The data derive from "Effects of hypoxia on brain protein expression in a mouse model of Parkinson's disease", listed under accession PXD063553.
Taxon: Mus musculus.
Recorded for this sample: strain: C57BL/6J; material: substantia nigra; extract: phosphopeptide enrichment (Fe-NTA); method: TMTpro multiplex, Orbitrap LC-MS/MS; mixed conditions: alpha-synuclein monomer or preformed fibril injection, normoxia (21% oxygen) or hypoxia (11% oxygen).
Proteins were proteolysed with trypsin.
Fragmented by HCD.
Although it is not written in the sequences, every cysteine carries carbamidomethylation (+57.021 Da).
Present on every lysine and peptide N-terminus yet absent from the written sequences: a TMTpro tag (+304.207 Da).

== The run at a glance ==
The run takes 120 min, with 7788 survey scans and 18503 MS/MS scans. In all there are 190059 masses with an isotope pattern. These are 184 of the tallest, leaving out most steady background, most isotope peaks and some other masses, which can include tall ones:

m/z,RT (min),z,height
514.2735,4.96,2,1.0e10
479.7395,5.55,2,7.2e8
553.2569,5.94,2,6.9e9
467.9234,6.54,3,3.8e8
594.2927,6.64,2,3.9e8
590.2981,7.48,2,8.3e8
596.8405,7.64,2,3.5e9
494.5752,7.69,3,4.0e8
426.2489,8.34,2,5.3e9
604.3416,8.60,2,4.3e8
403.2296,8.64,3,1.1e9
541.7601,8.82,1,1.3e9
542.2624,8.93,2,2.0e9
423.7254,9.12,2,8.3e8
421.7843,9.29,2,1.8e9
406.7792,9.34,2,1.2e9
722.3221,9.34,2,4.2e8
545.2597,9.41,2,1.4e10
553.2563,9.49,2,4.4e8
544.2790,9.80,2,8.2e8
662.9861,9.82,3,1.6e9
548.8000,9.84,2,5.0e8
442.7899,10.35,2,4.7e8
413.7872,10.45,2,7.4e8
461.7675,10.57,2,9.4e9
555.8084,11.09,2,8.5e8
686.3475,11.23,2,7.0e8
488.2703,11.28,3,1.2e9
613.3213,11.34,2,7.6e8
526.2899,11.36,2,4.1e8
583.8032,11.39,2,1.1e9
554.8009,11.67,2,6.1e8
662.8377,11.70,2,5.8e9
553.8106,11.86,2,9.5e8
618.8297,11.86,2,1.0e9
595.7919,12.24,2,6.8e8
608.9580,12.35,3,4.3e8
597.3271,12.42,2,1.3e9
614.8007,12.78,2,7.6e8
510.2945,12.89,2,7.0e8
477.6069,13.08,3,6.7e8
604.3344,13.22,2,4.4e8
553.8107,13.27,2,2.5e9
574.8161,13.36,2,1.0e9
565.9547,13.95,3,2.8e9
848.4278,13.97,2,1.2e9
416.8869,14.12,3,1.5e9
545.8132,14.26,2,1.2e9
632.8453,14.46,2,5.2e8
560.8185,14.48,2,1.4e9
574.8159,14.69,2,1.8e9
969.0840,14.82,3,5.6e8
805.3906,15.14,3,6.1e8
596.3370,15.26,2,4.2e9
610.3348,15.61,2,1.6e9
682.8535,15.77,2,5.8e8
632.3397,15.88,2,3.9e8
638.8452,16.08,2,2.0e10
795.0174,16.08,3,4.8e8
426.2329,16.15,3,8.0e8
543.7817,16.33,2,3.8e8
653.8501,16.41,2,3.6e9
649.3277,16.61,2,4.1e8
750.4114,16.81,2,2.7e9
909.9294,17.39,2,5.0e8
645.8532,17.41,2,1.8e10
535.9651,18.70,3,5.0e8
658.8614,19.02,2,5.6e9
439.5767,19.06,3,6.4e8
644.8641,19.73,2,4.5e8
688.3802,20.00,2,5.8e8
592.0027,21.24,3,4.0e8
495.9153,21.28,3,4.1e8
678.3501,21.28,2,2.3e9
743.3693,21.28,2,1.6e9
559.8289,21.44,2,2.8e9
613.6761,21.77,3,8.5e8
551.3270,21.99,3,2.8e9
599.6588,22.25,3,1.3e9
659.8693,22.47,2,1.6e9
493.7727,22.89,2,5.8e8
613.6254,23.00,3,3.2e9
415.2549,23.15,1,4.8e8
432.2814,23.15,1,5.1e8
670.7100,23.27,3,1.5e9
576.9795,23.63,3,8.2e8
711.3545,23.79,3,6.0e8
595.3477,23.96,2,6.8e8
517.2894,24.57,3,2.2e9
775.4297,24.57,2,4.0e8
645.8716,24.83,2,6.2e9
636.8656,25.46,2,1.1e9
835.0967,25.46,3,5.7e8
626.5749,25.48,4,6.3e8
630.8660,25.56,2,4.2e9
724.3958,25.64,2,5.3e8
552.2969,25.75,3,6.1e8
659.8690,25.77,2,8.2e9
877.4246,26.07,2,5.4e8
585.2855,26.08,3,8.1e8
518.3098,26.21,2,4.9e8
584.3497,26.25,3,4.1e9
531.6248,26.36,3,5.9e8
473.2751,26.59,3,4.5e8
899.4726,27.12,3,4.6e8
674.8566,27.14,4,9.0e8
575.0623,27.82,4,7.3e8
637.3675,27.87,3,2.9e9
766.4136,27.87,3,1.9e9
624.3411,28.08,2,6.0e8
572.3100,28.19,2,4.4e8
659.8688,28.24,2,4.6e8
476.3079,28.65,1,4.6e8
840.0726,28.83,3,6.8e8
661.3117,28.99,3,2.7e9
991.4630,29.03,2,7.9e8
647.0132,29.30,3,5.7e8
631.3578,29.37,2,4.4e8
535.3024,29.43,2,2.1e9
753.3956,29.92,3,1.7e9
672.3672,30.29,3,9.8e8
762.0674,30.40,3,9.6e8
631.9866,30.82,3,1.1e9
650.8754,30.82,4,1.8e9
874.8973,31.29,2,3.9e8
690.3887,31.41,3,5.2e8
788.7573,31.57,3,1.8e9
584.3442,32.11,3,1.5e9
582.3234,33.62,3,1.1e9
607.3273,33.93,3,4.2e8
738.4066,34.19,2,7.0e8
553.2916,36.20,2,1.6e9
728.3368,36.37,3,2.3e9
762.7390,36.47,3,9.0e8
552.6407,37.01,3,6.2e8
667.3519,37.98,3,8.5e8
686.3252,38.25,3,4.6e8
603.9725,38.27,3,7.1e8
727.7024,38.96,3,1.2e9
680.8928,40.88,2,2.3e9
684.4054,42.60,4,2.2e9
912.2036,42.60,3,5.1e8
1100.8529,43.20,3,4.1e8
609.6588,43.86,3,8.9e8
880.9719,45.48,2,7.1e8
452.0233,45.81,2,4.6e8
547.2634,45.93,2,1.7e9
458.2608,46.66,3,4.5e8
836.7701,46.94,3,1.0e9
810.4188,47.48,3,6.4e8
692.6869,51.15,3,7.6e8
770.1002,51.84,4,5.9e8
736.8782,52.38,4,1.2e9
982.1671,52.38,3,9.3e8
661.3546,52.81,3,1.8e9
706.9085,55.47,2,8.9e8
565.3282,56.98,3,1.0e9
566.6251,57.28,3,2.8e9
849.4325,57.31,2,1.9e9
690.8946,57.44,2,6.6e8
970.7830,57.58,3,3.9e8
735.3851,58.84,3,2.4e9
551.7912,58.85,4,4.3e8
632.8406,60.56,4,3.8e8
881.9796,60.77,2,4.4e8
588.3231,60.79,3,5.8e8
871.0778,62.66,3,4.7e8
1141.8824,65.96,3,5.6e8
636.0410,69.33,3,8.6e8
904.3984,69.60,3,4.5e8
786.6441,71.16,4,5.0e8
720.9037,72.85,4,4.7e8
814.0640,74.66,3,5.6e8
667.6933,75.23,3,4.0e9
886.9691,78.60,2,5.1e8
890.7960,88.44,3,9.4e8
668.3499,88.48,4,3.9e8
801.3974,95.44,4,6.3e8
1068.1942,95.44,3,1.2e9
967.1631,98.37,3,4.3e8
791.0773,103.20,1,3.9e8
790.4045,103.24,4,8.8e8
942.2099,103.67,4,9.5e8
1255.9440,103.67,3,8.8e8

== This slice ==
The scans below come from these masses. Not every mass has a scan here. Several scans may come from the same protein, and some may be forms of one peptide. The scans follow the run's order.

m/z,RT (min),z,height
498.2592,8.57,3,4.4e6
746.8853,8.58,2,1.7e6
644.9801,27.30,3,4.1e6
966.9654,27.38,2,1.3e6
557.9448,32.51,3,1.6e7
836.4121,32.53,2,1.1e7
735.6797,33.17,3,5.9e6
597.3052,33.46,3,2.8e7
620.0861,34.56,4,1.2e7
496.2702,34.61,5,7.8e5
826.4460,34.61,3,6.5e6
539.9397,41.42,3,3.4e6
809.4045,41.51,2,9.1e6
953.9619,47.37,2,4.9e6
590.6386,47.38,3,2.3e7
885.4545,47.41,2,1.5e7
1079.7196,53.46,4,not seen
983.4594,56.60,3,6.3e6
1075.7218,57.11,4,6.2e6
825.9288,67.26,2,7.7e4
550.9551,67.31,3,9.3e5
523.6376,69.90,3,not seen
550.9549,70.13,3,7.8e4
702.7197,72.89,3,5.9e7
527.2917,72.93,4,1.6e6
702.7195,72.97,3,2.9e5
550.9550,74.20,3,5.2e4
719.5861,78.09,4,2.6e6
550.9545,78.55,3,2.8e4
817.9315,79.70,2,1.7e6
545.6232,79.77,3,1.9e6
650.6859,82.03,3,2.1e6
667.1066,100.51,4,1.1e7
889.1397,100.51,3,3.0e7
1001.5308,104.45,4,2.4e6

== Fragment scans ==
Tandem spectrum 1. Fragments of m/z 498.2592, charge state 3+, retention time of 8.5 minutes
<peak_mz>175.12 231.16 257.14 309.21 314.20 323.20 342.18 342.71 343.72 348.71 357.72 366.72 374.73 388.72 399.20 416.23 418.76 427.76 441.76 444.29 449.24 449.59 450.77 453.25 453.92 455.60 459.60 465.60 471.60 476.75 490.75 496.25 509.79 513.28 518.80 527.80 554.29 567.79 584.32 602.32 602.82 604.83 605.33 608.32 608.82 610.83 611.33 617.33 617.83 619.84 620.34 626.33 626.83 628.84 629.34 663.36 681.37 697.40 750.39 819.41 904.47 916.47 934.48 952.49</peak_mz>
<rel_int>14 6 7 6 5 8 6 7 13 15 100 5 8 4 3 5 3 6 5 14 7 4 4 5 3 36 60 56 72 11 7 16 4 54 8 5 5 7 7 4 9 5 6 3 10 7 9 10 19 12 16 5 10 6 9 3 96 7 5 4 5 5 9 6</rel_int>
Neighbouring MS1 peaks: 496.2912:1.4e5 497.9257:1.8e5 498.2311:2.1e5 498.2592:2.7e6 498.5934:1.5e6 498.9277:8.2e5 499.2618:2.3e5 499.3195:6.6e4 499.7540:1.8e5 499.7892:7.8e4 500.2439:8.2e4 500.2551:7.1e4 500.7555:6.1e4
Candidates:
1. RPSS[+79.9663]PAPGPSR [probable, 95%]
2. RPS[+79.9663]SPAPGPSR [outside chance, 5%]
These differ only in where the modification sits.
From: Histone H3-like centromeric protein A (Cenpa, O35216)
Fragment annotation for the leading candidate: 175.12 = y1, 416.23 = y4, 513.28 = y5, 257.14 = y5^2, 584.32 = y6, 681.37 = y7, 231.16 = b1^2, 323.20 = b3^2, 490.75 = b6^2, 567.79 = b8^2, 342.18 = y3-NH3, 399.20 = y4-NH3, 496.25 = y5-NH3, 663.36 = y7-H2O, 750.39 = y8-H3PO4, 934.48 = y10-H3PO4, 314.20 = b3-H2O^2, 357.72 = b4-H3PO4^2, 441.76 = b6-H3PO4^2, 518.80 = b8-H3PO4^2, 465.60 = precursor-H3PO4^3

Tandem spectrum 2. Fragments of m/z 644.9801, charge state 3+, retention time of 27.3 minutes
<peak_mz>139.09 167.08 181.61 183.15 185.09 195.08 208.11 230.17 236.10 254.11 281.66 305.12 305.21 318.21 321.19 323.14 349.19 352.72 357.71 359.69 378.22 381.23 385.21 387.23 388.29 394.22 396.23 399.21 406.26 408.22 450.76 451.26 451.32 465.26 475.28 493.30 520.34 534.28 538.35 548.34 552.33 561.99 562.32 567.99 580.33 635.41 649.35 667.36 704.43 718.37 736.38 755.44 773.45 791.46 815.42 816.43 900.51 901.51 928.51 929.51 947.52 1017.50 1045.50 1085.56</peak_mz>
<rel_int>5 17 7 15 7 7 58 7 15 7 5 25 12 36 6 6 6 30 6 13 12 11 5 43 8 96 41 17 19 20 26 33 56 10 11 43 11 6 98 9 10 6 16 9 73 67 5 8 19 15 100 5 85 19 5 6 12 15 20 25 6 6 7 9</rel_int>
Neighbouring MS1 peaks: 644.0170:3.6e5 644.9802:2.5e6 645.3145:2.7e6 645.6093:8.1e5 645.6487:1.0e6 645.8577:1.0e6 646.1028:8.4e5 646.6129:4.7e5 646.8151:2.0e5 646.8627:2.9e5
Candidates:
1. TSSSS[+79.9663]PLSS[+79.9663]PSK [secure, 98%]
From: Testis-expressed protein 2 (Tex2, Q6ZPJ0)
Fragment annotation: 451.32 = y1, 538.35 = y2, 635.41 = y3, 318.21 = y3^2, 406.26 = b1, 493.30 = b2, 580.33 = b3, 667.36 = b4, 520.34 = y2-H2O, 704.43 = y4-H3PO4, 352.72 = y4-H3PO4^2, 791.46 = y5-H3PO4, 396.23 = y5-H3PO4^2, 475.28 = b2-H2O, 562.32 = b3-H2O, 649.35 = b4-H2O, 736.38 = b5-H3PO4, 552.33 = a3, 167.08 = internal-PS-H2O, 185.09 = internal-PS, 305.21 = intact tag

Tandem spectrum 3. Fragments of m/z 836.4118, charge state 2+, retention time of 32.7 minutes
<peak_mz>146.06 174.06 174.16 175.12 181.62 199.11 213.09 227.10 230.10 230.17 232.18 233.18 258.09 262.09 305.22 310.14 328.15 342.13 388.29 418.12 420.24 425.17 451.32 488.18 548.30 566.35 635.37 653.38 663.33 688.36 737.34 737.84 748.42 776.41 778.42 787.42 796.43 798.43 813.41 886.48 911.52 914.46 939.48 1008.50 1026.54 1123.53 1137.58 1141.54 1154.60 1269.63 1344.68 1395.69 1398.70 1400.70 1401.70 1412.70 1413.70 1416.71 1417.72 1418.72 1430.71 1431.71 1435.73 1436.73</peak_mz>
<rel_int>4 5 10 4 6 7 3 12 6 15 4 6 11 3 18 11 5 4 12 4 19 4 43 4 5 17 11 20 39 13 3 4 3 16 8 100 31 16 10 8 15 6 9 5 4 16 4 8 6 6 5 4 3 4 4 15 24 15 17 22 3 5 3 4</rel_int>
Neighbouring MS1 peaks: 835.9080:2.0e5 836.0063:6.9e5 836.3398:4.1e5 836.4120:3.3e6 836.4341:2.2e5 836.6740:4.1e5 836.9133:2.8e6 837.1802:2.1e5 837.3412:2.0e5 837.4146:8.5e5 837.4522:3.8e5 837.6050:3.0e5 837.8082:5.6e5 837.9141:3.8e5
Candidates:
1. DQDLYS[+79.9663]DK [secure, 99%]
From: Oxysterol-binding protein-related protein 8 (Osbpl8, B9EJ86)
Fragment annotation: 451.32 = y1, 566.35 = y2, 420.24 = b1, 548.30 = b2, 663.33 = b3, 776.41 = b4, 939.48 = b5, 635.37 = y3-H3PO4, 798.43 = y4-H3PO4, 911.52 = y5-H3PO4, 1026.54 = y6-H3PO4, 1154.60 = y7-H3PO4, 1008.50 = b6-H3PO4, 1123.53 = b7-H3PO4, 748.42 = a4, 787.42 = precursor-H3PO4^2, 305.22 = intact tag

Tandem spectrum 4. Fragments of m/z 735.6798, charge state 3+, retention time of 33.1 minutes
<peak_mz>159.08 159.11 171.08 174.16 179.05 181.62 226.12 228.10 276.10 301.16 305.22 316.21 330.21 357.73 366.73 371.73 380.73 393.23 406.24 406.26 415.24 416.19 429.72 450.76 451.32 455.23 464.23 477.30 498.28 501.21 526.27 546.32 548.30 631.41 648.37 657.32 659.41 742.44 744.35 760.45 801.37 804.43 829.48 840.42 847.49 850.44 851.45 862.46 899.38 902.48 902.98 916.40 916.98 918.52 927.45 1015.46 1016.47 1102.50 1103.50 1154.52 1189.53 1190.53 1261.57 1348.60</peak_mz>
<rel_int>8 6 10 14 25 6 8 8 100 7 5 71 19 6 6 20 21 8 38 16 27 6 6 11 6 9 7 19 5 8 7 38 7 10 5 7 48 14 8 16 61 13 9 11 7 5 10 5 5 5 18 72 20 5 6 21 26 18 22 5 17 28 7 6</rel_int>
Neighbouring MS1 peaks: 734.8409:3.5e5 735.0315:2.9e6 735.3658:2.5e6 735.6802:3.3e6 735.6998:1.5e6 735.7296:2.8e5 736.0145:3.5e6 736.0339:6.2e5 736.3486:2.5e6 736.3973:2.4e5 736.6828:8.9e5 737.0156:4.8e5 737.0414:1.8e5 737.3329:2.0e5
Candidates:
1. TAS[+79.9663]LTSASSVDGSRPQPC [secure, 99%]
From: Protein NDRG4 (Ndrg4, Q8BTG7)
Fragment annotation: 179.05 = y1, 276.10 = y2, 501.21 = y4, 657.32 = y5, 744.35 = y6, 801.37 = y7, 916.40 = y8, 1015.46 = y9, 1102.50 = y10, 1189.53 = y11, 406.26 = b1, 477.30 = b2, 899.38 = y8-NH3, 546.32 = b3-H3PO4, 659.41 = b4-H3PO4, 760.45 = b5-H3PO4, 840.42 = b5-H2O, 847.49 = b6-H3PO4, 927.45 = b6-H2O, 918.52 = b7-H3PO4, 159.08 = internal-SA, 226.12 = internal-PQ, 301.16 = internal-GSR, 416.19 = internal-DGSR, 305.22 = intact tag, 1016.47 = y9+i, 1103.50 = y10+i

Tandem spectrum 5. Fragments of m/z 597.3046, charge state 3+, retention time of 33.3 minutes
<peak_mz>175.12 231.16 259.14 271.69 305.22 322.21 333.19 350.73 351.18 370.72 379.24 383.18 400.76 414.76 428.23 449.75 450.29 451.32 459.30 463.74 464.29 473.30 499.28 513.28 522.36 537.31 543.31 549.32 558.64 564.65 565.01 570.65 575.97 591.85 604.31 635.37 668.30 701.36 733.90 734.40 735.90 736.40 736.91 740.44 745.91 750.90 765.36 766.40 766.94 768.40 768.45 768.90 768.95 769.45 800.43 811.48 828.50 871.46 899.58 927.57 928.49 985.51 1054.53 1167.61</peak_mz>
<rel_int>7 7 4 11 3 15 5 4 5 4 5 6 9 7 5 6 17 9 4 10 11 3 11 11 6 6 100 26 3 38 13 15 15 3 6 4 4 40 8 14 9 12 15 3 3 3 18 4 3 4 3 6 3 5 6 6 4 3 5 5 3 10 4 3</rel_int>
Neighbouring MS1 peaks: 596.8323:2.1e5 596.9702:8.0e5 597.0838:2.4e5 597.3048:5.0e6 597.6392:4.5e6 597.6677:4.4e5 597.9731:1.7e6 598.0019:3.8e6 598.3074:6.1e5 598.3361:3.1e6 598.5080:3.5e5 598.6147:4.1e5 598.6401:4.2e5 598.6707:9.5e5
Candidates:
1. RLS[+79.9663]GGAVPSASM[+15.9949]TR [secure, 99%]
From: Protein NDRG4 (Ndrg4, Q8BTG7)
Fragment annotation: 175.12 = y1, 668.30 = y6, 765.36 = y7, 383.18 = y7^2, 231.16 = b1^2, 428.23 = b5^2, 463.74 = b6^2, 513.28 = b7^2, 259.14 = y2-NH3, 604.31 = y6-CH4SO, 701.36 = y7-CH4SO, 351.18 = y7-CH4SO^2, 800.43 = y8-CH4SO, 871.46 = y9-CH4SO, 928.49 = y10-CH4SO, 985.51 = y11-CH4SO, 322.21 = b3-H3PO4^2, 350.73 = b4-H3PO4^2, 379.24 = b5-H3PO4^2, 828.50 = b6-H3PO4, 414.76 = b6-H3PO4^2, 927.57 = b7-H3PO4, 464.29 = b7-H3PO4^2, 591.85 = b10-H3PO4^2, 635.37 = b11-H3PO4^2, 564.65 = precursor-H3PO4^3, 575.97 = precursor-CH4SO^3, 305.22 = intact tag

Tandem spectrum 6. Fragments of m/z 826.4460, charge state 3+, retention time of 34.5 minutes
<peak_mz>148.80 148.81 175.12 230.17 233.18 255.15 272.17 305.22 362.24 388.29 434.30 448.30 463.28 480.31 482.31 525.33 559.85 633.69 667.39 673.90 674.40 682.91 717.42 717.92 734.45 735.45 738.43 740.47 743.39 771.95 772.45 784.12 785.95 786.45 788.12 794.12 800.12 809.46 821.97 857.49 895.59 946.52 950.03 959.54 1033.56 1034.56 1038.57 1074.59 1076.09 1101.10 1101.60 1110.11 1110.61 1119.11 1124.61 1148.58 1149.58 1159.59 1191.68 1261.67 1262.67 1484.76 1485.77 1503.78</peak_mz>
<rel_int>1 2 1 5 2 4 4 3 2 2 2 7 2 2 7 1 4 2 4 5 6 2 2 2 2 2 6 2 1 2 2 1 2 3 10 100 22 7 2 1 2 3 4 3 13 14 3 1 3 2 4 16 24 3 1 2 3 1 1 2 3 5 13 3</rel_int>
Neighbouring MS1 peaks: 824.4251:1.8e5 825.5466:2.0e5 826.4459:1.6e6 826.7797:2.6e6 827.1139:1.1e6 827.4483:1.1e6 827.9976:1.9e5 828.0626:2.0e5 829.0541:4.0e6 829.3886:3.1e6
Candidates:
1. GTKPGS[+79.9663]LDSHAAGQPLPR [secure, 99%]
From: 1-phosphatidylinositol 4,5-bisphosphate phosphodiesterase eta-2 (Plch2, A2AP18)
Fragment annotation: 175.12 = y1, 272.17 = y2, 482.31 = y4, 667.39 = y6, 738.43 = y7, 809.46 = y8, 946.52 = y9, 1033.56 = y10, 1148.58 = y11, 1261.67 = y12, 362.24 = b1, 463.28 = b2, 895.59 = b3, 448.30 = b3^2, 525.33 = b5^2, 255.15 = y2-NH3, 1484.76 = y15-H3PO4, 559.85 = b6-H3PO4^2, 673.90 = b8-H3PO4^2, 717.42 = b9-H3PO4^2, 785.95 = b10-H3PO4^2, 305.22 = intact tag, 674.40 = b8-H3PO4^2+i, 717.92 = b9-H3PO4^2+i, 786.45 = b10-H3PO4^2+i, 1034.56 = y10+i

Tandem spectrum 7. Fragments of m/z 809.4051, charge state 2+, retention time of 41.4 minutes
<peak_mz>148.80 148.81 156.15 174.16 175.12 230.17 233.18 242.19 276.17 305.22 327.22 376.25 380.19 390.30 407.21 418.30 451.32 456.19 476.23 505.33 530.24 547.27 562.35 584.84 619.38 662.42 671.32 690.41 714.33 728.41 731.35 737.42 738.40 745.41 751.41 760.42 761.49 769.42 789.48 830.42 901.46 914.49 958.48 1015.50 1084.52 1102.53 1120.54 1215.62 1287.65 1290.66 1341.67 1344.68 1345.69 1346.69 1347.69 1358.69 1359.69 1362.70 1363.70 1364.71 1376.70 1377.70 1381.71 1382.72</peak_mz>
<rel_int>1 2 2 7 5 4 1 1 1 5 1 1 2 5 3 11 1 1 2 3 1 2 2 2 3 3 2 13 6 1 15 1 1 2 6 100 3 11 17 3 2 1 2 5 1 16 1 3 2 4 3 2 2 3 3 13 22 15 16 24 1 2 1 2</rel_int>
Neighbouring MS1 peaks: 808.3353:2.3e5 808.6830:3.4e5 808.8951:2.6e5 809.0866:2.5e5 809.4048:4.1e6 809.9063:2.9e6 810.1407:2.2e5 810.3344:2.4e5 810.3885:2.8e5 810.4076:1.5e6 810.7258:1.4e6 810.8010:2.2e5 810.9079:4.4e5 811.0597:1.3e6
Candidates:
1. LSGGAVPSAS[+79.9663]MTR [probable, 95%]
From: Protein NDRG4 (Ndrg4, Q8BTG7)
Fragment annotation: 175.12 = y1, 276.17 = y2, 407.21 = y3, 418.30 = b1, 505.33 = b2, 562.35 = b3, 619.38 = b4, 690.41 = b5, 789.48 = b6, 476.23 = y4-H3PO4, 547.27 = y5-H3PO4, 731.35 = y7-H3PO4, 830.42 = y8-H3PO4, 456.19 = y8-NH3^2, 901.46 = y9-H3PO4, 958.48 = y10-H3PO4, 1015.50 = y11-H3PO4, 1102.53 = y12-H3PO4, 390.30 = a1, 662.42 = a5, 761.49 = a6, 760.42 = precursor-H3PO4^2, 305.22 = intact tag

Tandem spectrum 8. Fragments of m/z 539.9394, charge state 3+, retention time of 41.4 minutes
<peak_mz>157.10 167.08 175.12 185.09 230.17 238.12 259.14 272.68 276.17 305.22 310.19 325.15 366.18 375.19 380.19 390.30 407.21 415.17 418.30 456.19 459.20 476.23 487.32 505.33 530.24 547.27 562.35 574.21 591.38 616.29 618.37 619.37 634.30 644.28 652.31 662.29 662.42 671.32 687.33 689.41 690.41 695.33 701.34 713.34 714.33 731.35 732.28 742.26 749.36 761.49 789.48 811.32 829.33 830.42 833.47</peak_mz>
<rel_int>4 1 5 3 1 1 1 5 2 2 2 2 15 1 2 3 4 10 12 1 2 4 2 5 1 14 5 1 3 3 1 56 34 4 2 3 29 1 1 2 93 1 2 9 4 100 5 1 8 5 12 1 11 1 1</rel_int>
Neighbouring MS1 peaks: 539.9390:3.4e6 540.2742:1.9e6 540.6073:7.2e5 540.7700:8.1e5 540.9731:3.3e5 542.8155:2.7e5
Same neutral mass as scan 7, in a different charge state and at about the same time. Shared peaks include scan 7's b2, b3, b4, b5, b6, y1, y2 and y3.
Candidates:
1. LSGGAVPSAS[+79.9663]MTR [secure, 98%]
From: Protein NDRG4 (Ndrg4, Q8BTG7)
Fragment annotation: 175.12 = y1, 276.17 = y2, 407.21 = y3, 574.21 = y4, 732.28 = y6, 829.33 = y7, 415.17 = y7^2, 418.30 = b1, 505.33 = b2, 562.35 = b3, 619.37 = b4, 690.41 = b5, 789.48 = b6, 259.14 = y2-NH3, 476.23 = y4-H3PO4, 547.27 = y5-H3PO4, 634.30 = y6-H3PO4, 731.35 = y7-H3PO4, 811.32 = y7-H2O, 366.18 = y7-H3PO4^2, 830.42 = y8-H3PO4, 456.19 = y8-NH3^2, 487.32 = b2-H2O, 390.30 = a1, 591.38 = a4, 662.42 = a5, 761.49 = a6, 157.10 = internal-PS-CO, 167.08 = internal-PS-H2O, 185.09 = internal-PS, 305.22 = intact tag

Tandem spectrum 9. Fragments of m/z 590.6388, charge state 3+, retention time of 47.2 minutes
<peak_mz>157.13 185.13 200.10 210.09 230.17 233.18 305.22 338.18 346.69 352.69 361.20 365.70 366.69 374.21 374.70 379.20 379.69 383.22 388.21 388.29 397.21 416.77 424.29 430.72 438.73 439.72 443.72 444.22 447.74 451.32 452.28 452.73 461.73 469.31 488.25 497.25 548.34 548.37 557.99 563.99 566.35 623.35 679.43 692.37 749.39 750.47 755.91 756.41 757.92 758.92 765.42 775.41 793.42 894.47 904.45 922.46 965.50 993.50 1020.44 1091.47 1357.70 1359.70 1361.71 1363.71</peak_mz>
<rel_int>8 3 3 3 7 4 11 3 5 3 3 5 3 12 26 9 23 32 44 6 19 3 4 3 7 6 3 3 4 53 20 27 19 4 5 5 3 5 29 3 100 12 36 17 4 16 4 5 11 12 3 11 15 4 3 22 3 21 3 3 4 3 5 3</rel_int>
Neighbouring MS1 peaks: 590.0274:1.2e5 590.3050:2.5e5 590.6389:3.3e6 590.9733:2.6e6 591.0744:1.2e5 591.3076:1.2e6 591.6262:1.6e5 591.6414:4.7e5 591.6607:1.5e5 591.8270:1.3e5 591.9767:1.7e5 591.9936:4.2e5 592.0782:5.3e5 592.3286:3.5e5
Candidates:
1. FNGS[+79.9663]TEALDK [probable, 95%]
From: Neurabin-2 (Ppp1r9b, Q6R891)
Fragment annotation: 451.32 = y1, 566.35 = y2, 679.43 = y3, 750.47 = y4, 452.28 = b1, 623.35 = b3, 1020.44 = b6, 1091.47 = b7, 548.34 = y2-H2O, 692.37 = b4-H3PO4, 793.42 = b5-H3PO4, 922.46 = b6-H3PO4, 993.50 = b7-H3PO4, 424.29 = a1, 157.13 = internal-AL-CO, 185.13 = internal-AL, 305.22 = intact tag

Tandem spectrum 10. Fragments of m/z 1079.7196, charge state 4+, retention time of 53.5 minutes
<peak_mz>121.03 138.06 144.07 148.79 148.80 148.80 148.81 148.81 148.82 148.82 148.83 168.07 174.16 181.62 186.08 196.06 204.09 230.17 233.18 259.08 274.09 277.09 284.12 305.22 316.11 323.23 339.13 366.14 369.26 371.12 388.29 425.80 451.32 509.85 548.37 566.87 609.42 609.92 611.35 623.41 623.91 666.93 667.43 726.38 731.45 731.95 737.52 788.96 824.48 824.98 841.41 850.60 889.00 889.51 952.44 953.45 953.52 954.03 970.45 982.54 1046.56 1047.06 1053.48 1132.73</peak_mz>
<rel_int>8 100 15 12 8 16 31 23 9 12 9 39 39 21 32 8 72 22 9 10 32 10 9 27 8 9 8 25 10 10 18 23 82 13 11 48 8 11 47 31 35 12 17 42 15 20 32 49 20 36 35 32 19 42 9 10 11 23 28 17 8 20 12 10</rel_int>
Candidates:
1. KLPANISEDAEEGEVS[+79.9663]DEDS[+79.9663]ADEM[+15.9949]EDDCK [secure, 99%]
From: 1-phosphatidylinositol 4,5-bisphosphate phosphodiesterase eta-2 (Plch2, A2AP18)
Fragment annotation: 451.32 = y1, 611.35 = y2, 726.38 = y3, 841.41 = y4, 970.45 = y5, 737.52 = b1, 369.26 = b1^2, 850.60 = b2, 425.80 = b2^2, 509.85 = b4^2, 1132.73 = b5, 566.87 = b5^2, 623.41 = b6^2, 666.93 = b7^2, 731.45 = b8^2, 788.96 = b9^2, 824.48 = b10^2, 889.00 = b11^2, 953.52 = b12^2, 1046.56 = b14^2, 952.44 = y5-H2O, 1053.48 = y6-CH4SO, 316.11 = internal-EDA, 305.22 = intact tag, 623.91 = b6^2+i, 667.43 = b7^2+i, 731.95 = b8^2+i, 824.98 = b10^2+i, 953.45 = y5-H2O+i, 954.03 = b12^2+i

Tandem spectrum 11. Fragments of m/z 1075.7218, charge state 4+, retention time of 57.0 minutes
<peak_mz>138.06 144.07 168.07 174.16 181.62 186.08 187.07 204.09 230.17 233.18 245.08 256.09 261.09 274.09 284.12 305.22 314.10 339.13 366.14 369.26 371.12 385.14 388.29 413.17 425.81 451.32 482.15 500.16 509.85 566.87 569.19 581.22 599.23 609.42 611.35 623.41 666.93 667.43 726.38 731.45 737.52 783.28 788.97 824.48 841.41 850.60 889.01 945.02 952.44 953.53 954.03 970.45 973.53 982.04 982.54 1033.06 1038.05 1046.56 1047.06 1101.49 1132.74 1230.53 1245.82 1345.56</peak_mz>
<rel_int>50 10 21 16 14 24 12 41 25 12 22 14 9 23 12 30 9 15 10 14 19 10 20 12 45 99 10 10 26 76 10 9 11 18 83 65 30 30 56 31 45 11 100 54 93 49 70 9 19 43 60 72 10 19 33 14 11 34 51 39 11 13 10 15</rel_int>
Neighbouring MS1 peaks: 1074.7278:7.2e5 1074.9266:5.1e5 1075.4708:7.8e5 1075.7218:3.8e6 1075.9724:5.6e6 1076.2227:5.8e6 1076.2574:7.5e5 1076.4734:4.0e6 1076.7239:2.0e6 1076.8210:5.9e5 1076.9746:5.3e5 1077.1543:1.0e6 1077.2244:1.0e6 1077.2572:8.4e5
Against scan 10, the neutral mass is about 15.99 Da lighter. Recurring here: scan 10's b11^2, b12^2, b14^2, y1, y2, y3, y4 and y5.
Candidates:
1. KLPANISEDAEEGEVS[+79.9663]DEDS[+79.9663]ADEMEDDCK [secure, 99%]
From: 1-phosphatidylinositol 4,5-bisphosphate phosphodiesterase eta-2 (Plch2, A2AP18)
Fragment annotation: 451.32 = y1, 611.35 = y2, 726.38 = y3, 841.41 = y4, 970.45 = y5, 1101.49 = y6, 1230.53 = y7, 1345.56 = y8, 737.52 = b1, 369.26 = b1^2, 850.60 = b2, 425.81 = b2^2, 509.85 = b4^2, 1132.74 = b5, 566.87 = b5^2, 1245.82 = b6, 623.41 = b6^2, 666.93 = b7^2, 731.45 = b8^2, 788.97 = b9^2, 824.48 = b10^2, 889.01 = b11^2, 953.53 = b12^2, 982.04 = b13^2, 1046.56 = b14^2, 952.44 = y5-H2O, 945.02 = b12-NH3^2, 973.53 = b13-NH3^2, 1038.05 = b14-NH3^2, 187.07 = internal-DA, 245.08 = internal-ED, 261.09 = internal-EM, 305.22 = intact tag, 667.43 = b7^2+i, 954.03 = b12^2+i, 982.54 = b13^2+i, 1047.06 = b14^2+i

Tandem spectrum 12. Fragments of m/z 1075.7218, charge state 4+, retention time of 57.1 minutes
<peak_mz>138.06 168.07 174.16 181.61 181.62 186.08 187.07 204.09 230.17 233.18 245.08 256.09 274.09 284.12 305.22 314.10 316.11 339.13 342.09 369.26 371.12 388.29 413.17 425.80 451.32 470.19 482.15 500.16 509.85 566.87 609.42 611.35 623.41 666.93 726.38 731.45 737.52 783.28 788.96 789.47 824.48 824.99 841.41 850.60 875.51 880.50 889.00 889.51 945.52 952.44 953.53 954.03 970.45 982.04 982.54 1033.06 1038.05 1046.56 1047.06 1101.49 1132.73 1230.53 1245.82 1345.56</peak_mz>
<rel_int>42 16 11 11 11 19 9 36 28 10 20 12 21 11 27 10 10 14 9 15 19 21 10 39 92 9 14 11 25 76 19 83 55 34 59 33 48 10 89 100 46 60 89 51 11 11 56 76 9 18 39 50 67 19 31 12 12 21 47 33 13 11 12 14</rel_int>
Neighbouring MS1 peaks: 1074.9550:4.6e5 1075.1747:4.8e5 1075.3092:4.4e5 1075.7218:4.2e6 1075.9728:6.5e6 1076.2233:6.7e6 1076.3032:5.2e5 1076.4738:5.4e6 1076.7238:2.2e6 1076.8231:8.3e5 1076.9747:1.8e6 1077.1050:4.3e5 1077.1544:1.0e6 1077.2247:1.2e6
Same precursor as scan 11 and at about the same time. Recurring here: scan 11's y1, y2, y3, y4, y5, y6, y7 and y8.
Candidates:
1. KLPANISEDAEEGEVS[+79.9663]DEDS[+79.9663]ADEMEDDCK [secure, 99%]
From: 1-phosphatidylinositol 4,5-bisphosphate phosphodiesterase eta-2 (Plch2, A2AP18)
Fragment annotation: 451.32 = y1, 611.35 = y2, 726.38 = y3, 841.41 = y4, 970.45 = y5, 1101.49 = y6, 1230.53 = y7, 1345.56 = y8, 737.52 = b1, 369.26 = b1^2, 850.60 = b2, 425.80 = b2^2, 509.85 = b4^2, 1132.73 = b5, 566.87 = b5^2, 1245.82 = b6, 623.41 = b6^2, 666.93 = b7^2, 731.45 = b8^2, 788.96 = b9^2, 824.48 = b10^2, 889.00 = b11^2, 953.53 = b12^2, 982.04 = b13^2, 1046.56 = b14^2, 952.44 = y5-H2O, 880.50 = b11-NH3^2, 1038.05 = b14-NH3^2, 187.07 = internal-DA, 245.08 = internal-ED, 316.11 = internal-EDA, 305.22 = intact tag, 789.47 = b9^2+i, 824.99 = b10^2+i, 889.51 = b11^2+i, 954.03 = b12^2+i, 982.54 = b13^2+i, 1047.06 = b14^2+i

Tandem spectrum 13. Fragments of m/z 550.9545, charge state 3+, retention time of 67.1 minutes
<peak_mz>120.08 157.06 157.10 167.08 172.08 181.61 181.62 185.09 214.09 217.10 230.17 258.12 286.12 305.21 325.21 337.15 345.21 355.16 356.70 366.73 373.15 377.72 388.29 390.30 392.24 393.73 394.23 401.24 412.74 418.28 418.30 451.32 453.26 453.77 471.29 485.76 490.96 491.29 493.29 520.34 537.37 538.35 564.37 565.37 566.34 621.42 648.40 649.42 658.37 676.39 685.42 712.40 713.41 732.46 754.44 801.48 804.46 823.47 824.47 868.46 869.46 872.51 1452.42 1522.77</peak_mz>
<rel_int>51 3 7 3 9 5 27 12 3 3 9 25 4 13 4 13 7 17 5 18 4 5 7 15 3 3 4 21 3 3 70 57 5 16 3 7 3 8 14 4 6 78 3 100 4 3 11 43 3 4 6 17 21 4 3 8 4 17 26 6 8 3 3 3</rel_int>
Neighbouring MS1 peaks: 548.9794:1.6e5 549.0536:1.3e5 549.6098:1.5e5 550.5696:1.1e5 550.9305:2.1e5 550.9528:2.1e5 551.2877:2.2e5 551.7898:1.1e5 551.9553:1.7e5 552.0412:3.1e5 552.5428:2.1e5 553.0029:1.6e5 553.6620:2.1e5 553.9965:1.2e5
Candidates:
1. LFM[+15.9949]SS[+79.9663]FSK [probable, 85%]
2. LFM[+15.9949]S[+79.9663]SFSK [outside chance, 10%]
These differ only in where the modification sits.
From: 1-phosphatidylinositol 4,5-bisphosphate phosphodiesterase eta-2 (Plch2, A2AP18)
Fragment annotation for the leading candidate: 451.32 = y1, 538.35 = y2, 685.42 = y3, 418.30 = b1, 565.37 = b2, 712.40 = b3, 520.34 = y2-H2O, 754.44 = y4-H3PO4, 377.72 = y4-H3PO4^2, 648.40 = b3-CH4SO, 868.46 = b5-H3PO4, 390.30 = a1, 537.37 = a2, 120.08 = F immonium, 305.21 = intact tag

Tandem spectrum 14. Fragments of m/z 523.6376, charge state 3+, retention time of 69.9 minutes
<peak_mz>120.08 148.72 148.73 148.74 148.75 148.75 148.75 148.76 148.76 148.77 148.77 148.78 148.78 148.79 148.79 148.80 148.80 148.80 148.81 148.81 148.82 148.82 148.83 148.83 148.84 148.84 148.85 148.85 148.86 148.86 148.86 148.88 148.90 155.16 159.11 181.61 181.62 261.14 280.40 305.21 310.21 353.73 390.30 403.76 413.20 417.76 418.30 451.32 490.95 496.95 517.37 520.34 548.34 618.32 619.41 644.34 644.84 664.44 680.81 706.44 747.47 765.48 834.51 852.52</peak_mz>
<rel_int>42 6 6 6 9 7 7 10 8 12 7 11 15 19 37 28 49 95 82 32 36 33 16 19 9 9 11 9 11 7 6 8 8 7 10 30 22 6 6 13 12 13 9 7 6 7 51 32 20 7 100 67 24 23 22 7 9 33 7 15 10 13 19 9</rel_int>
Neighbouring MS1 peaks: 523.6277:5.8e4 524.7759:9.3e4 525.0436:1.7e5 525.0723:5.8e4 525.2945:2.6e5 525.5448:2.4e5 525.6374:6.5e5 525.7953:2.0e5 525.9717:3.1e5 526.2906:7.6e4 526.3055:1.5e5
Candidates:
1. LVFTSVS[+79.9663]K [secure, 99%]
From: Sushi domain containing 5 (Susd5, G3UW60)
Fragment annotation: 451.32 = y1, 618.32 = y2, 418.30 = b1, 517.37 = b2, 664.44 = b3, 765.48 = b4, 852.52 = b5, 520.34 = y2-H3PO4, 619.41 = y3-H3PO4, 310.21 = y3-H3PO4^2, 706.44 = y4-H3PO4, 353.73 = y4-H3PO4^2, 747.47 = b4-H2O, 834.51 = b5-H2O, 390.30 = a1, 120.08 = F immonium, 305.21 = intact tag

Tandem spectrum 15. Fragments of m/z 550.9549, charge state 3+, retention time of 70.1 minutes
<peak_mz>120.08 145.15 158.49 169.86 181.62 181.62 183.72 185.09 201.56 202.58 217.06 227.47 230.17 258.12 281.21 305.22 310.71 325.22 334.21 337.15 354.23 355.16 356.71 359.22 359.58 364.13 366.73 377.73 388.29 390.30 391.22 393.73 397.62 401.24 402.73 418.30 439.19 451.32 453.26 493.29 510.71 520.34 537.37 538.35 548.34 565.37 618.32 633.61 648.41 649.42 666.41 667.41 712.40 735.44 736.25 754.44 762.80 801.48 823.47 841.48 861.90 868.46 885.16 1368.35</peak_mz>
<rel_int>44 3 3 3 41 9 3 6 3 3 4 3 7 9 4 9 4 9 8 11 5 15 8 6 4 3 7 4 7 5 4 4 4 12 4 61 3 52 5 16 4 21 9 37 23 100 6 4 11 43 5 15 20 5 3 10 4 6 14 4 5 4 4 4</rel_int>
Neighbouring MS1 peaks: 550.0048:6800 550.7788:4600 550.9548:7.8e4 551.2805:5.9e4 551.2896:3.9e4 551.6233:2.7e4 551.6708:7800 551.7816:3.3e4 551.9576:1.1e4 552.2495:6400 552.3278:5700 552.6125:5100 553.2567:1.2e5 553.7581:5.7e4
The same precursor as scan 13, but 3 min later. A modification may sit on another residue here, which would move the fragments between the two sites. Recurring here: that scan's b1, b2, b3 and y1.
Candidates:
1. LFM[+15.9949]SSFS[+79.9663]K [probable, 85%]
2. LFM[+15.9949]SS[+79.9663]FSK [outside chance, 10%]
These differ only in where the modification sits.
From: 1-phosphatidylinositol 4,5-bisphosphate phosphodiesterase eta-2 (Plch2, A2AP18)
Fragment annotation for the leading candidate: 451.32 = y1, 618.32 = y2, 418.30 = b1, 565.37 = b2, 712.40 = b3, 520.34 = y2-H3PO4, 667.41 = y3-H3PO4, 334.21 = y3-H3PO4^2, 754.44 = y4-H3PO4, 377.73 = y4-H3PO4^2, 841.48 = y5-H3PO4, 648.41 = b3-CH4SO, 735.44 = b4-CH4SO, 868.46 = b5-H2O, 390.30 = a1, 537.37 = a2, 120.08 = F immonium, 305.22 = intact tag

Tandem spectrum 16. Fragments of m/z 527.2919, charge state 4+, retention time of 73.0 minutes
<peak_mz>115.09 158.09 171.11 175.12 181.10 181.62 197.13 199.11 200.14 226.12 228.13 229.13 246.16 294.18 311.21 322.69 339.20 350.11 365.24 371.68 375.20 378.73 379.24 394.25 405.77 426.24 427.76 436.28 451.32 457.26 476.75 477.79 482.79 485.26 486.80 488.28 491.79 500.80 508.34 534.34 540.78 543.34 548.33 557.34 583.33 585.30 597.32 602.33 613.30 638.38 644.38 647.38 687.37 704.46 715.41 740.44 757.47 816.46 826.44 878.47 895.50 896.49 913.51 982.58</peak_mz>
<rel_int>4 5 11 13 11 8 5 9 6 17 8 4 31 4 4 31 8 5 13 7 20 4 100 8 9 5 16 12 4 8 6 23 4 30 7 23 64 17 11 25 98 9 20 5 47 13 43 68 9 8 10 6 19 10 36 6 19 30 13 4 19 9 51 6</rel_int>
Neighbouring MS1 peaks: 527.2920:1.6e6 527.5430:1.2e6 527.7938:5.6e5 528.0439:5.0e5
Candidates:
1. RNS[+79.9663]LPQIPTLNLEAR [secure, 99%]
From: Protein-tyrosine kinase 2-beta (Ptk2b, Q9QVP9)
Fragment annotation: 175.12 = y1, 246.16 = y2, 375.20 = y3, 488.28 = y4, 602.33 = y5, 715.41 = y6, 816.46 = y7, 913.51 = y8, 457.26 = y8^2, 371.68 = b3^2, 476.75 = b5^2, 540.78 = b6^2, 597.32 = b7^2, 158.09 = y1-NH3, 229.13 = y2-NH3, 585.30 = y5-NH3, 895.50 = y8-H2O, 896.49 = y8-NH3, 644.38 = b3-H3PO4, 322.69 = b3-H3PO4^2, 757.47 = b4-H3PO4, 379.24 = b4-H3PO4^2, 427.76 = b5-H3PO4^2, 982.58 = b6-H3PO4, 491.79 = b6-H3PO4^2, 548.33 = b7-H3PO4^2, 647.38 = b9-H3PO4^2, 687.37 = b9-H2O^2, 171.11 = internal-PT-CO, 181.10 = internal-PT-H2O, 199.11 = internal-PT, 200.14 = internal-LN-CO, 226.12 = internal-PQ, 228.13 = internal-LN, 339.20 = internal-LPQ, 426.24 = internal-PTLN

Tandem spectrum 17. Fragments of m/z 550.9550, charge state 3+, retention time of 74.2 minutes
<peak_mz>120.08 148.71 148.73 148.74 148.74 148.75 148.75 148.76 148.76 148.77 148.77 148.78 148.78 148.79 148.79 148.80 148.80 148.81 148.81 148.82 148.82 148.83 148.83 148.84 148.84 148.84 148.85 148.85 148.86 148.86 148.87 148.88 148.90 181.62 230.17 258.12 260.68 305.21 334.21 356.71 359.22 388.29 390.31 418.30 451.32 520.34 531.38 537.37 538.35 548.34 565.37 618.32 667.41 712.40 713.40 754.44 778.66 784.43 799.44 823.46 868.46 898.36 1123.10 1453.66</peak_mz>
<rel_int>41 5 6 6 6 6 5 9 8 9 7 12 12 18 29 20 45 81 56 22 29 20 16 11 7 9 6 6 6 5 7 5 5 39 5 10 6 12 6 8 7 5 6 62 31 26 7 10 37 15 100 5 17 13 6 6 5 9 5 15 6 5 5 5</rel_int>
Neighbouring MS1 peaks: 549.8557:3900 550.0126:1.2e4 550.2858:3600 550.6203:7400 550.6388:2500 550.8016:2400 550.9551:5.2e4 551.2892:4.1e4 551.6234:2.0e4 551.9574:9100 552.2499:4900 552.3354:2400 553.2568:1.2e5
Same precursor as scan 15, but 4 min later. The peaks in common include that scan's b1, b2, b3, y1 and y2.
Candidates:
1. LFM[+15.9949]SSFS[+79.9663]K [probable, 95%]
From: 1-phosphatidylinositol 4,5-bisphosphate phosphodiesterase eta-2 (Plch2, A2AP18)
Fragment annotation: 451.32 = y1, 618.32 = y2, 418.30 = b1, 565.37 = b2, 712.40 = b3, 799.44 = b4, 520.34 = y2-H3PO4, 260.68 = y2-H3PO4^2, 667.41 = y3-H3PO4, 334.21 = y3-H3PO4^2, 754.44 = y4-H3PO4, 868.46 = b5-H2O, 390.31 = a1, 537.37 = a2, 120.08 = F immonium, 305.21 = intact tag

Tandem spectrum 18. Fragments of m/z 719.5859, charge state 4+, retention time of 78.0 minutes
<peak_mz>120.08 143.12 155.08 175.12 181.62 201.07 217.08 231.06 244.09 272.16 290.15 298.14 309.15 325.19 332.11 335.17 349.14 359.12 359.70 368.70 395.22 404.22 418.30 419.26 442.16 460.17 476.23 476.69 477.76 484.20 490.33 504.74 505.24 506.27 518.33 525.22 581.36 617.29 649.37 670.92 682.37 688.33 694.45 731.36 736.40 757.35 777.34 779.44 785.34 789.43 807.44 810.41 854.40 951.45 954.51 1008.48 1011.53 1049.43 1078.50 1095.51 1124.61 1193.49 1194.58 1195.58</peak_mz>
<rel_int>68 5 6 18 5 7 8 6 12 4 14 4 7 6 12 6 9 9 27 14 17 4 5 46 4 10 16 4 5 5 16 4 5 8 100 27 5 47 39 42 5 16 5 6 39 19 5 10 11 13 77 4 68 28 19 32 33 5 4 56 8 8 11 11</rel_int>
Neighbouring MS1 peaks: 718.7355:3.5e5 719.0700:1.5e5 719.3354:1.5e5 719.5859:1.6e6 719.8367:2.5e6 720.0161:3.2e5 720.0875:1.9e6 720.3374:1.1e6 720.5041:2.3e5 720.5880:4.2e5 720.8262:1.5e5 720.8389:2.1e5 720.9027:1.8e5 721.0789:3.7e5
Candidates:
1. NVMSAFGLTDDQVSGPPS[+79.9663]APTEDR [secure, 99%]
From: TFG protein (Tfg, Q9Z1A1)
Fragment annotation: 175.12 = y1, 290.15 = y2, 617.29 = y5, 309.15 = y5^2, 688.33 = y6, 476.69 = y8^2, 1049.43 = y9, 525.22 = y9^2, 1193.49 = y11, 419.26 = b1, 518.33 = b2, 649.37 = b3, 736.40 = b4, 807.44 = b5, 954.51 = b6, 1011.53 = b7, 1124.61 = b8, 757.35 = y7-H3PO4, 854.40 = y8-H3PO4, 951.45 = y9-H3PO4, 476.23 = y9-H3PO4^2, 1008.48 = y10-H3PO4, 504.74 = y10-H3PO4^2, 1095.51 = y11-H3PO4, 1194.58 = y12-H3PO4, 789.43 = b5-H2O, 490.33 = a2, 779.44 = a5, 155.08 = internal-GP, 217.08 = internal-TD, 231.06 = internal-DD, 244.09 = internal-DQ, 272.16 = internal-GLT, 332.11 = internal-TDD, 359.12 = internal-DDQ, 460.17 = internal-TDDQ, 120.08 = F immonium, 505.24 = y10-H3PO4^2+i, 1195.58 = y12-H3PO4+i

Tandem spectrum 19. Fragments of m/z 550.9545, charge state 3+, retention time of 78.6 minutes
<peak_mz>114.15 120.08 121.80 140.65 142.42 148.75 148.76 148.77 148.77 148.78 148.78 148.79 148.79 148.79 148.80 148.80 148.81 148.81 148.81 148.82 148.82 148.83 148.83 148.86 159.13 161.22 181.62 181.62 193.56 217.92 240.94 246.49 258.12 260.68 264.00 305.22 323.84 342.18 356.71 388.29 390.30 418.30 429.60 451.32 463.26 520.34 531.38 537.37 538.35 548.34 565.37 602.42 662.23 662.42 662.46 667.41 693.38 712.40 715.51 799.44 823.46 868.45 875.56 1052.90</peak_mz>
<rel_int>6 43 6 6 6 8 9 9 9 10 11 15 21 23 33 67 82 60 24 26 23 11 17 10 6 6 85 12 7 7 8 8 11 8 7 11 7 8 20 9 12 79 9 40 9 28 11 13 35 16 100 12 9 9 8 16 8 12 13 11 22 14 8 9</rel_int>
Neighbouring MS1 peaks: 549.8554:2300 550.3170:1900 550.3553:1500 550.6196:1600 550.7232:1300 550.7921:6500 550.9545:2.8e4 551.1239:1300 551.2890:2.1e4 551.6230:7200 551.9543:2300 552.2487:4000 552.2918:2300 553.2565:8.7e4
The same precursor as scan 13, but 11 min later. Shared peaks include that scan's b1, b2, b3, y1 and y2.
Candidates:
1. LFM[+15.9949]SS[+79.9663]FSK [favoured, 70%]
2. LFM[+15.9949]SSFS[+79.9663]K [outside chance, 20%]
3. LFM[+15.9949]S[+79.9663]SFSK [outside chance, 10%]
These differ only in where the modification sits.
From: 1-phosphatidylinositol 4,5-bisphosphate phosphodiesterase eta-2 (Plch2, A2AP18)
Fragment annotation for the leading candidate: 451.32 = y1, 538.35 = y2, 418.30 = b1, 565.37 = b2, 712.40 = b3, 799.44 = b4, 520.34 = y2-H2O, 260.68 = y2-H2O^2, 667.41 = y3-H2O, 868.45 = b5-H3PO4, 390.30 = a1, 537.37 = a2, 120.08 = F immonium, 305.22 = intact tag

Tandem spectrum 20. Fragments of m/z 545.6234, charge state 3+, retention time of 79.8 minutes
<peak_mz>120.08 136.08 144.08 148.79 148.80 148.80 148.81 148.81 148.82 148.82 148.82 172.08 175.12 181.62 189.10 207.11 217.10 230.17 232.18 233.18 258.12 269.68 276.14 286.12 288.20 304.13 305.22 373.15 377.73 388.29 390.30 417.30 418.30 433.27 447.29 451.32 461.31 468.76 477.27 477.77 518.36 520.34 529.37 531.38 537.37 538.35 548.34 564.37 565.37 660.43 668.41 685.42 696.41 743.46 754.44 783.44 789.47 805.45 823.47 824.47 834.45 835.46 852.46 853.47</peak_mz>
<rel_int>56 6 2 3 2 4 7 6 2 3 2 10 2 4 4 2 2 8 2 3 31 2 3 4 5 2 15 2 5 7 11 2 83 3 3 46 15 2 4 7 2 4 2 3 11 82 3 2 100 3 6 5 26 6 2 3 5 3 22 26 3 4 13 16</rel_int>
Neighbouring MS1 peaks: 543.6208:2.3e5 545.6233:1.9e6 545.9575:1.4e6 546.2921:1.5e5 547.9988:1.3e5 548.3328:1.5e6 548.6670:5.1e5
Relative to scan 13, the neutral mass is about 15.99 Da lighter. The peaks in common include that scan's b1, b2, y1, y2 and y3. Shifted by that mass: that scan's b3 to 696.41.
Candidates:
1. LFMSS[+79.9663]FSK [secure, 98%]
From: 1-phosphatidylinositol 4,5-bisphosphate phosphodiesterase eta-2 (Plch2, A2AP18)
Fragment annotation: 451.32 = y1, 538.35 = y2, 269.68 = y2^2, 685.42 = y3, 418.30 = b1, 565.37 = b2, 696.41 = b3, 783.44 = b4, 520.34 = y2-H2O, 754.44 = y4-H3PO4, 377.73 = y4-H3PO4^2, 852.46 = b5-H3PO4, 390.30 = a1, 537.37 = a2, 668.41 = a3, 120.08 = F immonium, 305.22 = intact tag

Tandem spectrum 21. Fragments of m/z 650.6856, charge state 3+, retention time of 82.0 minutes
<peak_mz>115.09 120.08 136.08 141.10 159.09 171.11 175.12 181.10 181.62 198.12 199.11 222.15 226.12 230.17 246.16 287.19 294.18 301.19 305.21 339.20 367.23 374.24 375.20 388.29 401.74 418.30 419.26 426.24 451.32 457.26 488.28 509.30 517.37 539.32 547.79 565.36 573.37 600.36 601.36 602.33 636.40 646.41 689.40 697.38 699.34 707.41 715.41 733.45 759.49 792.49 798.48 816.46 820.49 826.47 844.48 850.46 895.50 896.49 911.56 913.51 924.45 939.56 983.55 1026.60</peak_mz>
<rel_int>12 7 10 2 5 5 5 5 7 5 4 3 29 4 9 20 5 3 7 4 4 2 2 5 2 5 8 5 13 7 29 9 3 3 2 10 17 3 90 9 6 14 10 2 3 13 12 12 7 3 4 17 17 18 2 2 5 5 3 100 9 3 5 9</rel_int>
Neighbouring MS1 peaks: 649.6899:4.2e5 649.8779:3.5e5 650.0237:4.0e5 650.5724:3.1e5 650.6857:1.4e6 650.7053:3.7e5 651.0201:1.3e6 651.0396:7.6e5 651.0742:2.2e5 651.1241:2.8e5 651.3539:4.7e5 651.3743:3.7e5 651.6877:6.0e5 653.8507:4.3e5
Relative to scan 16, the neutral mass is about 156.10 Da lighter. Shared peaks include scan 16's y2, y3, y4, y5, y6, y7, y8 and y8^2.
Candidates:
1. NS[+79.9663]LPQIPTLNLEAR [secure, 99%]
From: Protein-tyrosine kinase 2-beta (Ptk2b, Q9QVP9)
Fragment annotation: 175.12 = y1, 246.16 = y2, 375.20 = y3, 488.28 = y4, 602.33 = y5, 715.41 = y6, 816.46 = y7, 913.51 = y8, 457.26 = y8^2, 1026.60 = y9, 419.26 = b1, 699.34 = b3, 924.45 = b5, 895.50 = y8-H2O, 896.49 = y8-NH3, 601.36 = b3-H3PO4, 826.47 = b5-H3PO4, 939.56 = b6-H3PO4, 171.11 = internal-PT-CO, 181.10 = internal-PT-H2O, 198.12 = internal-PQ-CO, 199.11 = internal-PT, 226.12 = internal-PQ, 339.20 = internal-LPQ, 426.24 = internal-PTLN, 539.32 = internal-PTLNL, 305.21 = intact tag

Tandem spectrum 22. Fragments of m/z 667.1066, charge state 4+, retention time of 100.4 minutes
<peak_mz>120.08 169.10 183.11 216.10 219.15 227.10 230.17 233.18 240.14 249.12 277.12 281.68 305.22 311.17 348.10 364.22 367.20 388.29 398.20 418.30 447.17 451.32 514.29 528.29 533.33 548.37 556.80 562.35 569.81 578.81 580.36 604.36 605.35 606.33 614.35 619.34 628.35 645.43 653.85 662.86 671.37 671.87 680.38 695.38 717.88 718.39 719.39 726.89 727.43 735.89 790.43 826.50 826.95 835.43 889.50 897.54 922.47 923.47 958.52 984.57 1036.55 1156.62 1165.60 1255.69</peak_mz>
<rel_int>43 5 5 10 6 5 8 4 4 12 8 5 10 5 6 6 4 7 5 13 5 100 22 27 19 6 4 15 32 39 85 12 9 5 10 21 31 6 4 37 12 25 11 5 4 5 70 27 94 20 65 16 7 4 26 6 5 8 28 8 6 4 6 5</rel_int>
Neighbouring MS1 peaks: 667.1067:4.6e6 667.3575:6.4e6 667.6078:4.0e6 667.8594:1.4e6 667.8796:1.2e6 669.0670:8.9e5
Candidates:
1. LDADAVS[+79.9663]PTVSQLSAVFEK [secure, 99%]
From: Neurabin-2 (Ppp1r9b, Q6R891)
Fragment annotation: 451.32 = y1, 580.36 = y2, 727.43 = y3, 364.22 = y3^2, 826.50 = y4, 897.54 = y5, 984.57 = y6, 418.30 = b1, 533.33 = b2, 604.36 = b3, 719.39 = b4, 790.43 = b5, 889.50 = b6, 562.35 = y2-H2O, 281.68 = y2-H2O^2, 958.52 = b7-H3PO4, 1156.62 = b9-H3PO4, 1255.69 = b10-H3PO4, 216.10 = internal-SQ, 249.12 = internal-FE-CO, 277.12 = internal-FE, 120.08 = F immonium, 305.22 = intact tag

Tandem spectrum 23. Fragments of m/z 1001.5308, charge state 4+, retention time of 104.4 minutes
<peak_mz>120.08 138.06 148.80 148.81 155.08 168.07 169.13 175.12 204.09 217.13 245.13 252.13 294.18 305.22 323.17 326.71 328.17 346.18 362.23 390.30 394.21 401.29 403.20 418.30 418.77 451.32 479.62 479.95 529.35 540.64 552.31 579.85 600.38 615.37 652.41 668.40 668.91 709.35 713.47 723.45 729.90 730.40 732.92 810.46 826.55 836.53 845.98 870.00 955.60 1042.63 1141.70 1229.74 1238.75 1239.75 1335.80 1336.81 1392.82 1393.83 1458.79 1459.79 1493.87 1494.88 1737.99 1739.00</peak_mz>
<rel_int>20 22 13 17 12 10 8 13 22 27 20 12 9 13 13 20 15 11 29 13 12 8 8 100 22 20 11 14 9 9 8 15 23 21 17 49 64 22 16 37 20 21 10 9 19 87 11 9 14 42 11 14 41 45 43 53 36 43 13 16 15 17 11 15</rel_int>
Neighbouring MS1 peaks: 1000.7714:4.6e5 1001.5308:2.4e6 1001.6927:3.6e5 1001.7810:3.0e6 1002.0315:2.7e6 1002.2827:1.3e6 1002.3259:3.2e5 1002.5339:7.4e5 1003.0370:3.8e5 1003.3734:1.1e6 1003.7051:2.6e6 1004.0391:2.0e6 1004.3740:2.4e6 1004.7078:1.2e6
Candidates: not identified

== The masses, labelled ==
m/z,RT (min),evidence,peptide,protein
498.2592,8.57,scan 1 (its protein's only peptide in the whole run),RPSS[+79.9663]PAPGPSR (site uncertain),Cenpa (rests on one peptide)
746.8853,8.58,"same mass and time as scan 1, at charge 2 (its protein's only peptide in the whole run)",RPSS[+79.9663]PAPGPSR (site uncertain),Cenpa (rests on one peptide)
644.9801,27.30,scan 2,TSSSS[+79.9663]PLSS[+79.9663]PSK,Tex2
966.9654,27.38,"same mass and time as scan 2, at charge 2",TSSSS[+79.9663]PLSS[+79.9663]PSK,Tex2
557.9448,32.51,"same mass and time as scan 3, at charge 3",DQDLYS[+79.9663]DK,Osbpl8
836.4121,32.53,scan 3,DQDLYS[+79.9663]DK,Osbpl8
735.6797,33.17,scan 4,TAS[+79.9663]LTSASSVDGSRPQPC,Ndrg4
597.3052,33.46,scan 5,RLS[+79.9663]GGAVPSASM[+15.9949]TR,Ndrg4
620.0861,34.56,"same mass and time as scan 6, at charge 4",GTKPGS[+79.9663]LDSHAAGQPLPR,Plch2
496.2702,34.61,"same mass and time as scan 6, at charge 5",GTKPGS[+79.9663]LDSHAAGQPLPR,Plch2
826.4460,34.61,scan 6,GTKPGS[+79.9663]LDSHAAGQPLPR,Plch2
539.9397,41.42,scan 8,LSGGAVPSAS[+79.9663]MTR,Ndrg4
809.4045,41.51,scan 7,LSGGAVPSAS[+79.9663]MTR,Ndrg4
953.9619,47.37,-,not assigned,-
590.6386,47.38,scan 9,FNGS[+79.9663]TEALDK,Ppp1r9b
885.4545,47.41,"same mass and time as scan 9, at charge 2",FNGS[+79.9663]TEALDK,Ppp1r9b
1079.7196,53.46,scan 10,KLPANISEDAEEGEVS[+79.9663]DEDS[+79.9663]ADEM[+15.9949]EDDCK,Plch2
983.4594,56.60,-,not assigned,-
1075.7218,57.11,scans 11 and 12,KLPANISEDAEEGEVS[+79.9663]DEDS[+79.9663]ADEMEDDCK,Plch2
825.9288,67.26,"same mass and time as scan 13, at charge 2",LFM[+15.9949]SS[+79.9663]FSK (site uncertain),Plch2
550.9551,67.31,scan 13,LFM[+15.9949]SS[+79.9663]FSK (site uncertain),Plch2
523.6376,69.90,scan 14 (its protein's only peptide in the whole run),LVFTSVS[+79.9663]K,Susd5 (rests on one peptide)
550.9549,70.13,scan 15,LFM[+15.9949]SSFS[+79.9663]K (site uncertain),Plch2
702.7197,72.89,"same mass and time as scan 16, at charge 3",RNS[+79.9663]LPQIPTLNLEAR,Ptk2b
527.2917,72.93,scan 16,RNS[+79.9663]LPQIPTLNLEAR,Ptk2b
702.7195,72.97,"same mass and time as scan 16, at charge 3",RNS[+79.9663]LPQIPTLNLEAR,Ptk2b
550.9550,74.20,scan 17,LFM[+15.9949]SSFS[+79.9663]K,Plch2
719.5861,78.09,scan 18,NVMSAFGLTDDQVSGPPS[+79.9663]APTEDR,Tfg
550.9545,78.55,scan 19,LFM[+15.9949]SS[+79.9663]FSK (site uncertain),Plch2
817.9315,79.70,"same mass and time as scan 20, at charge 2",LFMSS[+79.9663]FSK,Plch2
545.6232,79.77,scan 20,LFMSS[+79.9663]FSK,Plch2
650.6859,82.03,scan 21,NS[+79.9663]LPQIPTLNLEAR,Ptk2b
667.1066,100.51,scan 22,LDADAVS[+79.9663]PTVSQLSAVFEK,Ppp1r9b
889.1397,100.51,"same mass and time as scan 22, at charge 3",LDADAVS[+79.9663]PTVSQLSAVFEK,Ppp1r9b
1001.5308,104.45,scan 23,not assigned,-

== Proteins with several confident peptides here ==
- Scans 4, 5, 7 and 8: 3 peptides of Protein NDRG4 (Ndrg4, Q8BTG7). These scans cover residues 296-309 and 315-332 of its 352 residues.
- Scans 6, 10, 11, 12, 13, 15, 17, 19 and 20: 3 peptides of 1-phosphatidylinositol 4,5-bisphosphate phosphodiesterase eta-2 (Plch2, A2AP18). These scans cover residues 546-574, 656-663 and 982-999 of its 1501 residues.
- Scans 9 and 22: 2 peptides of Neurabin-2 (Ppp1r9b, Q6R891). These scans cover residues 189-217 of its 817 residues.
- Scans 16 and 21: 2 peptides of Protein-tyrosine kinase 2-beta (Ptk2b, Q9QVP9). These scans cover residues 373-387 of its 1009 residues.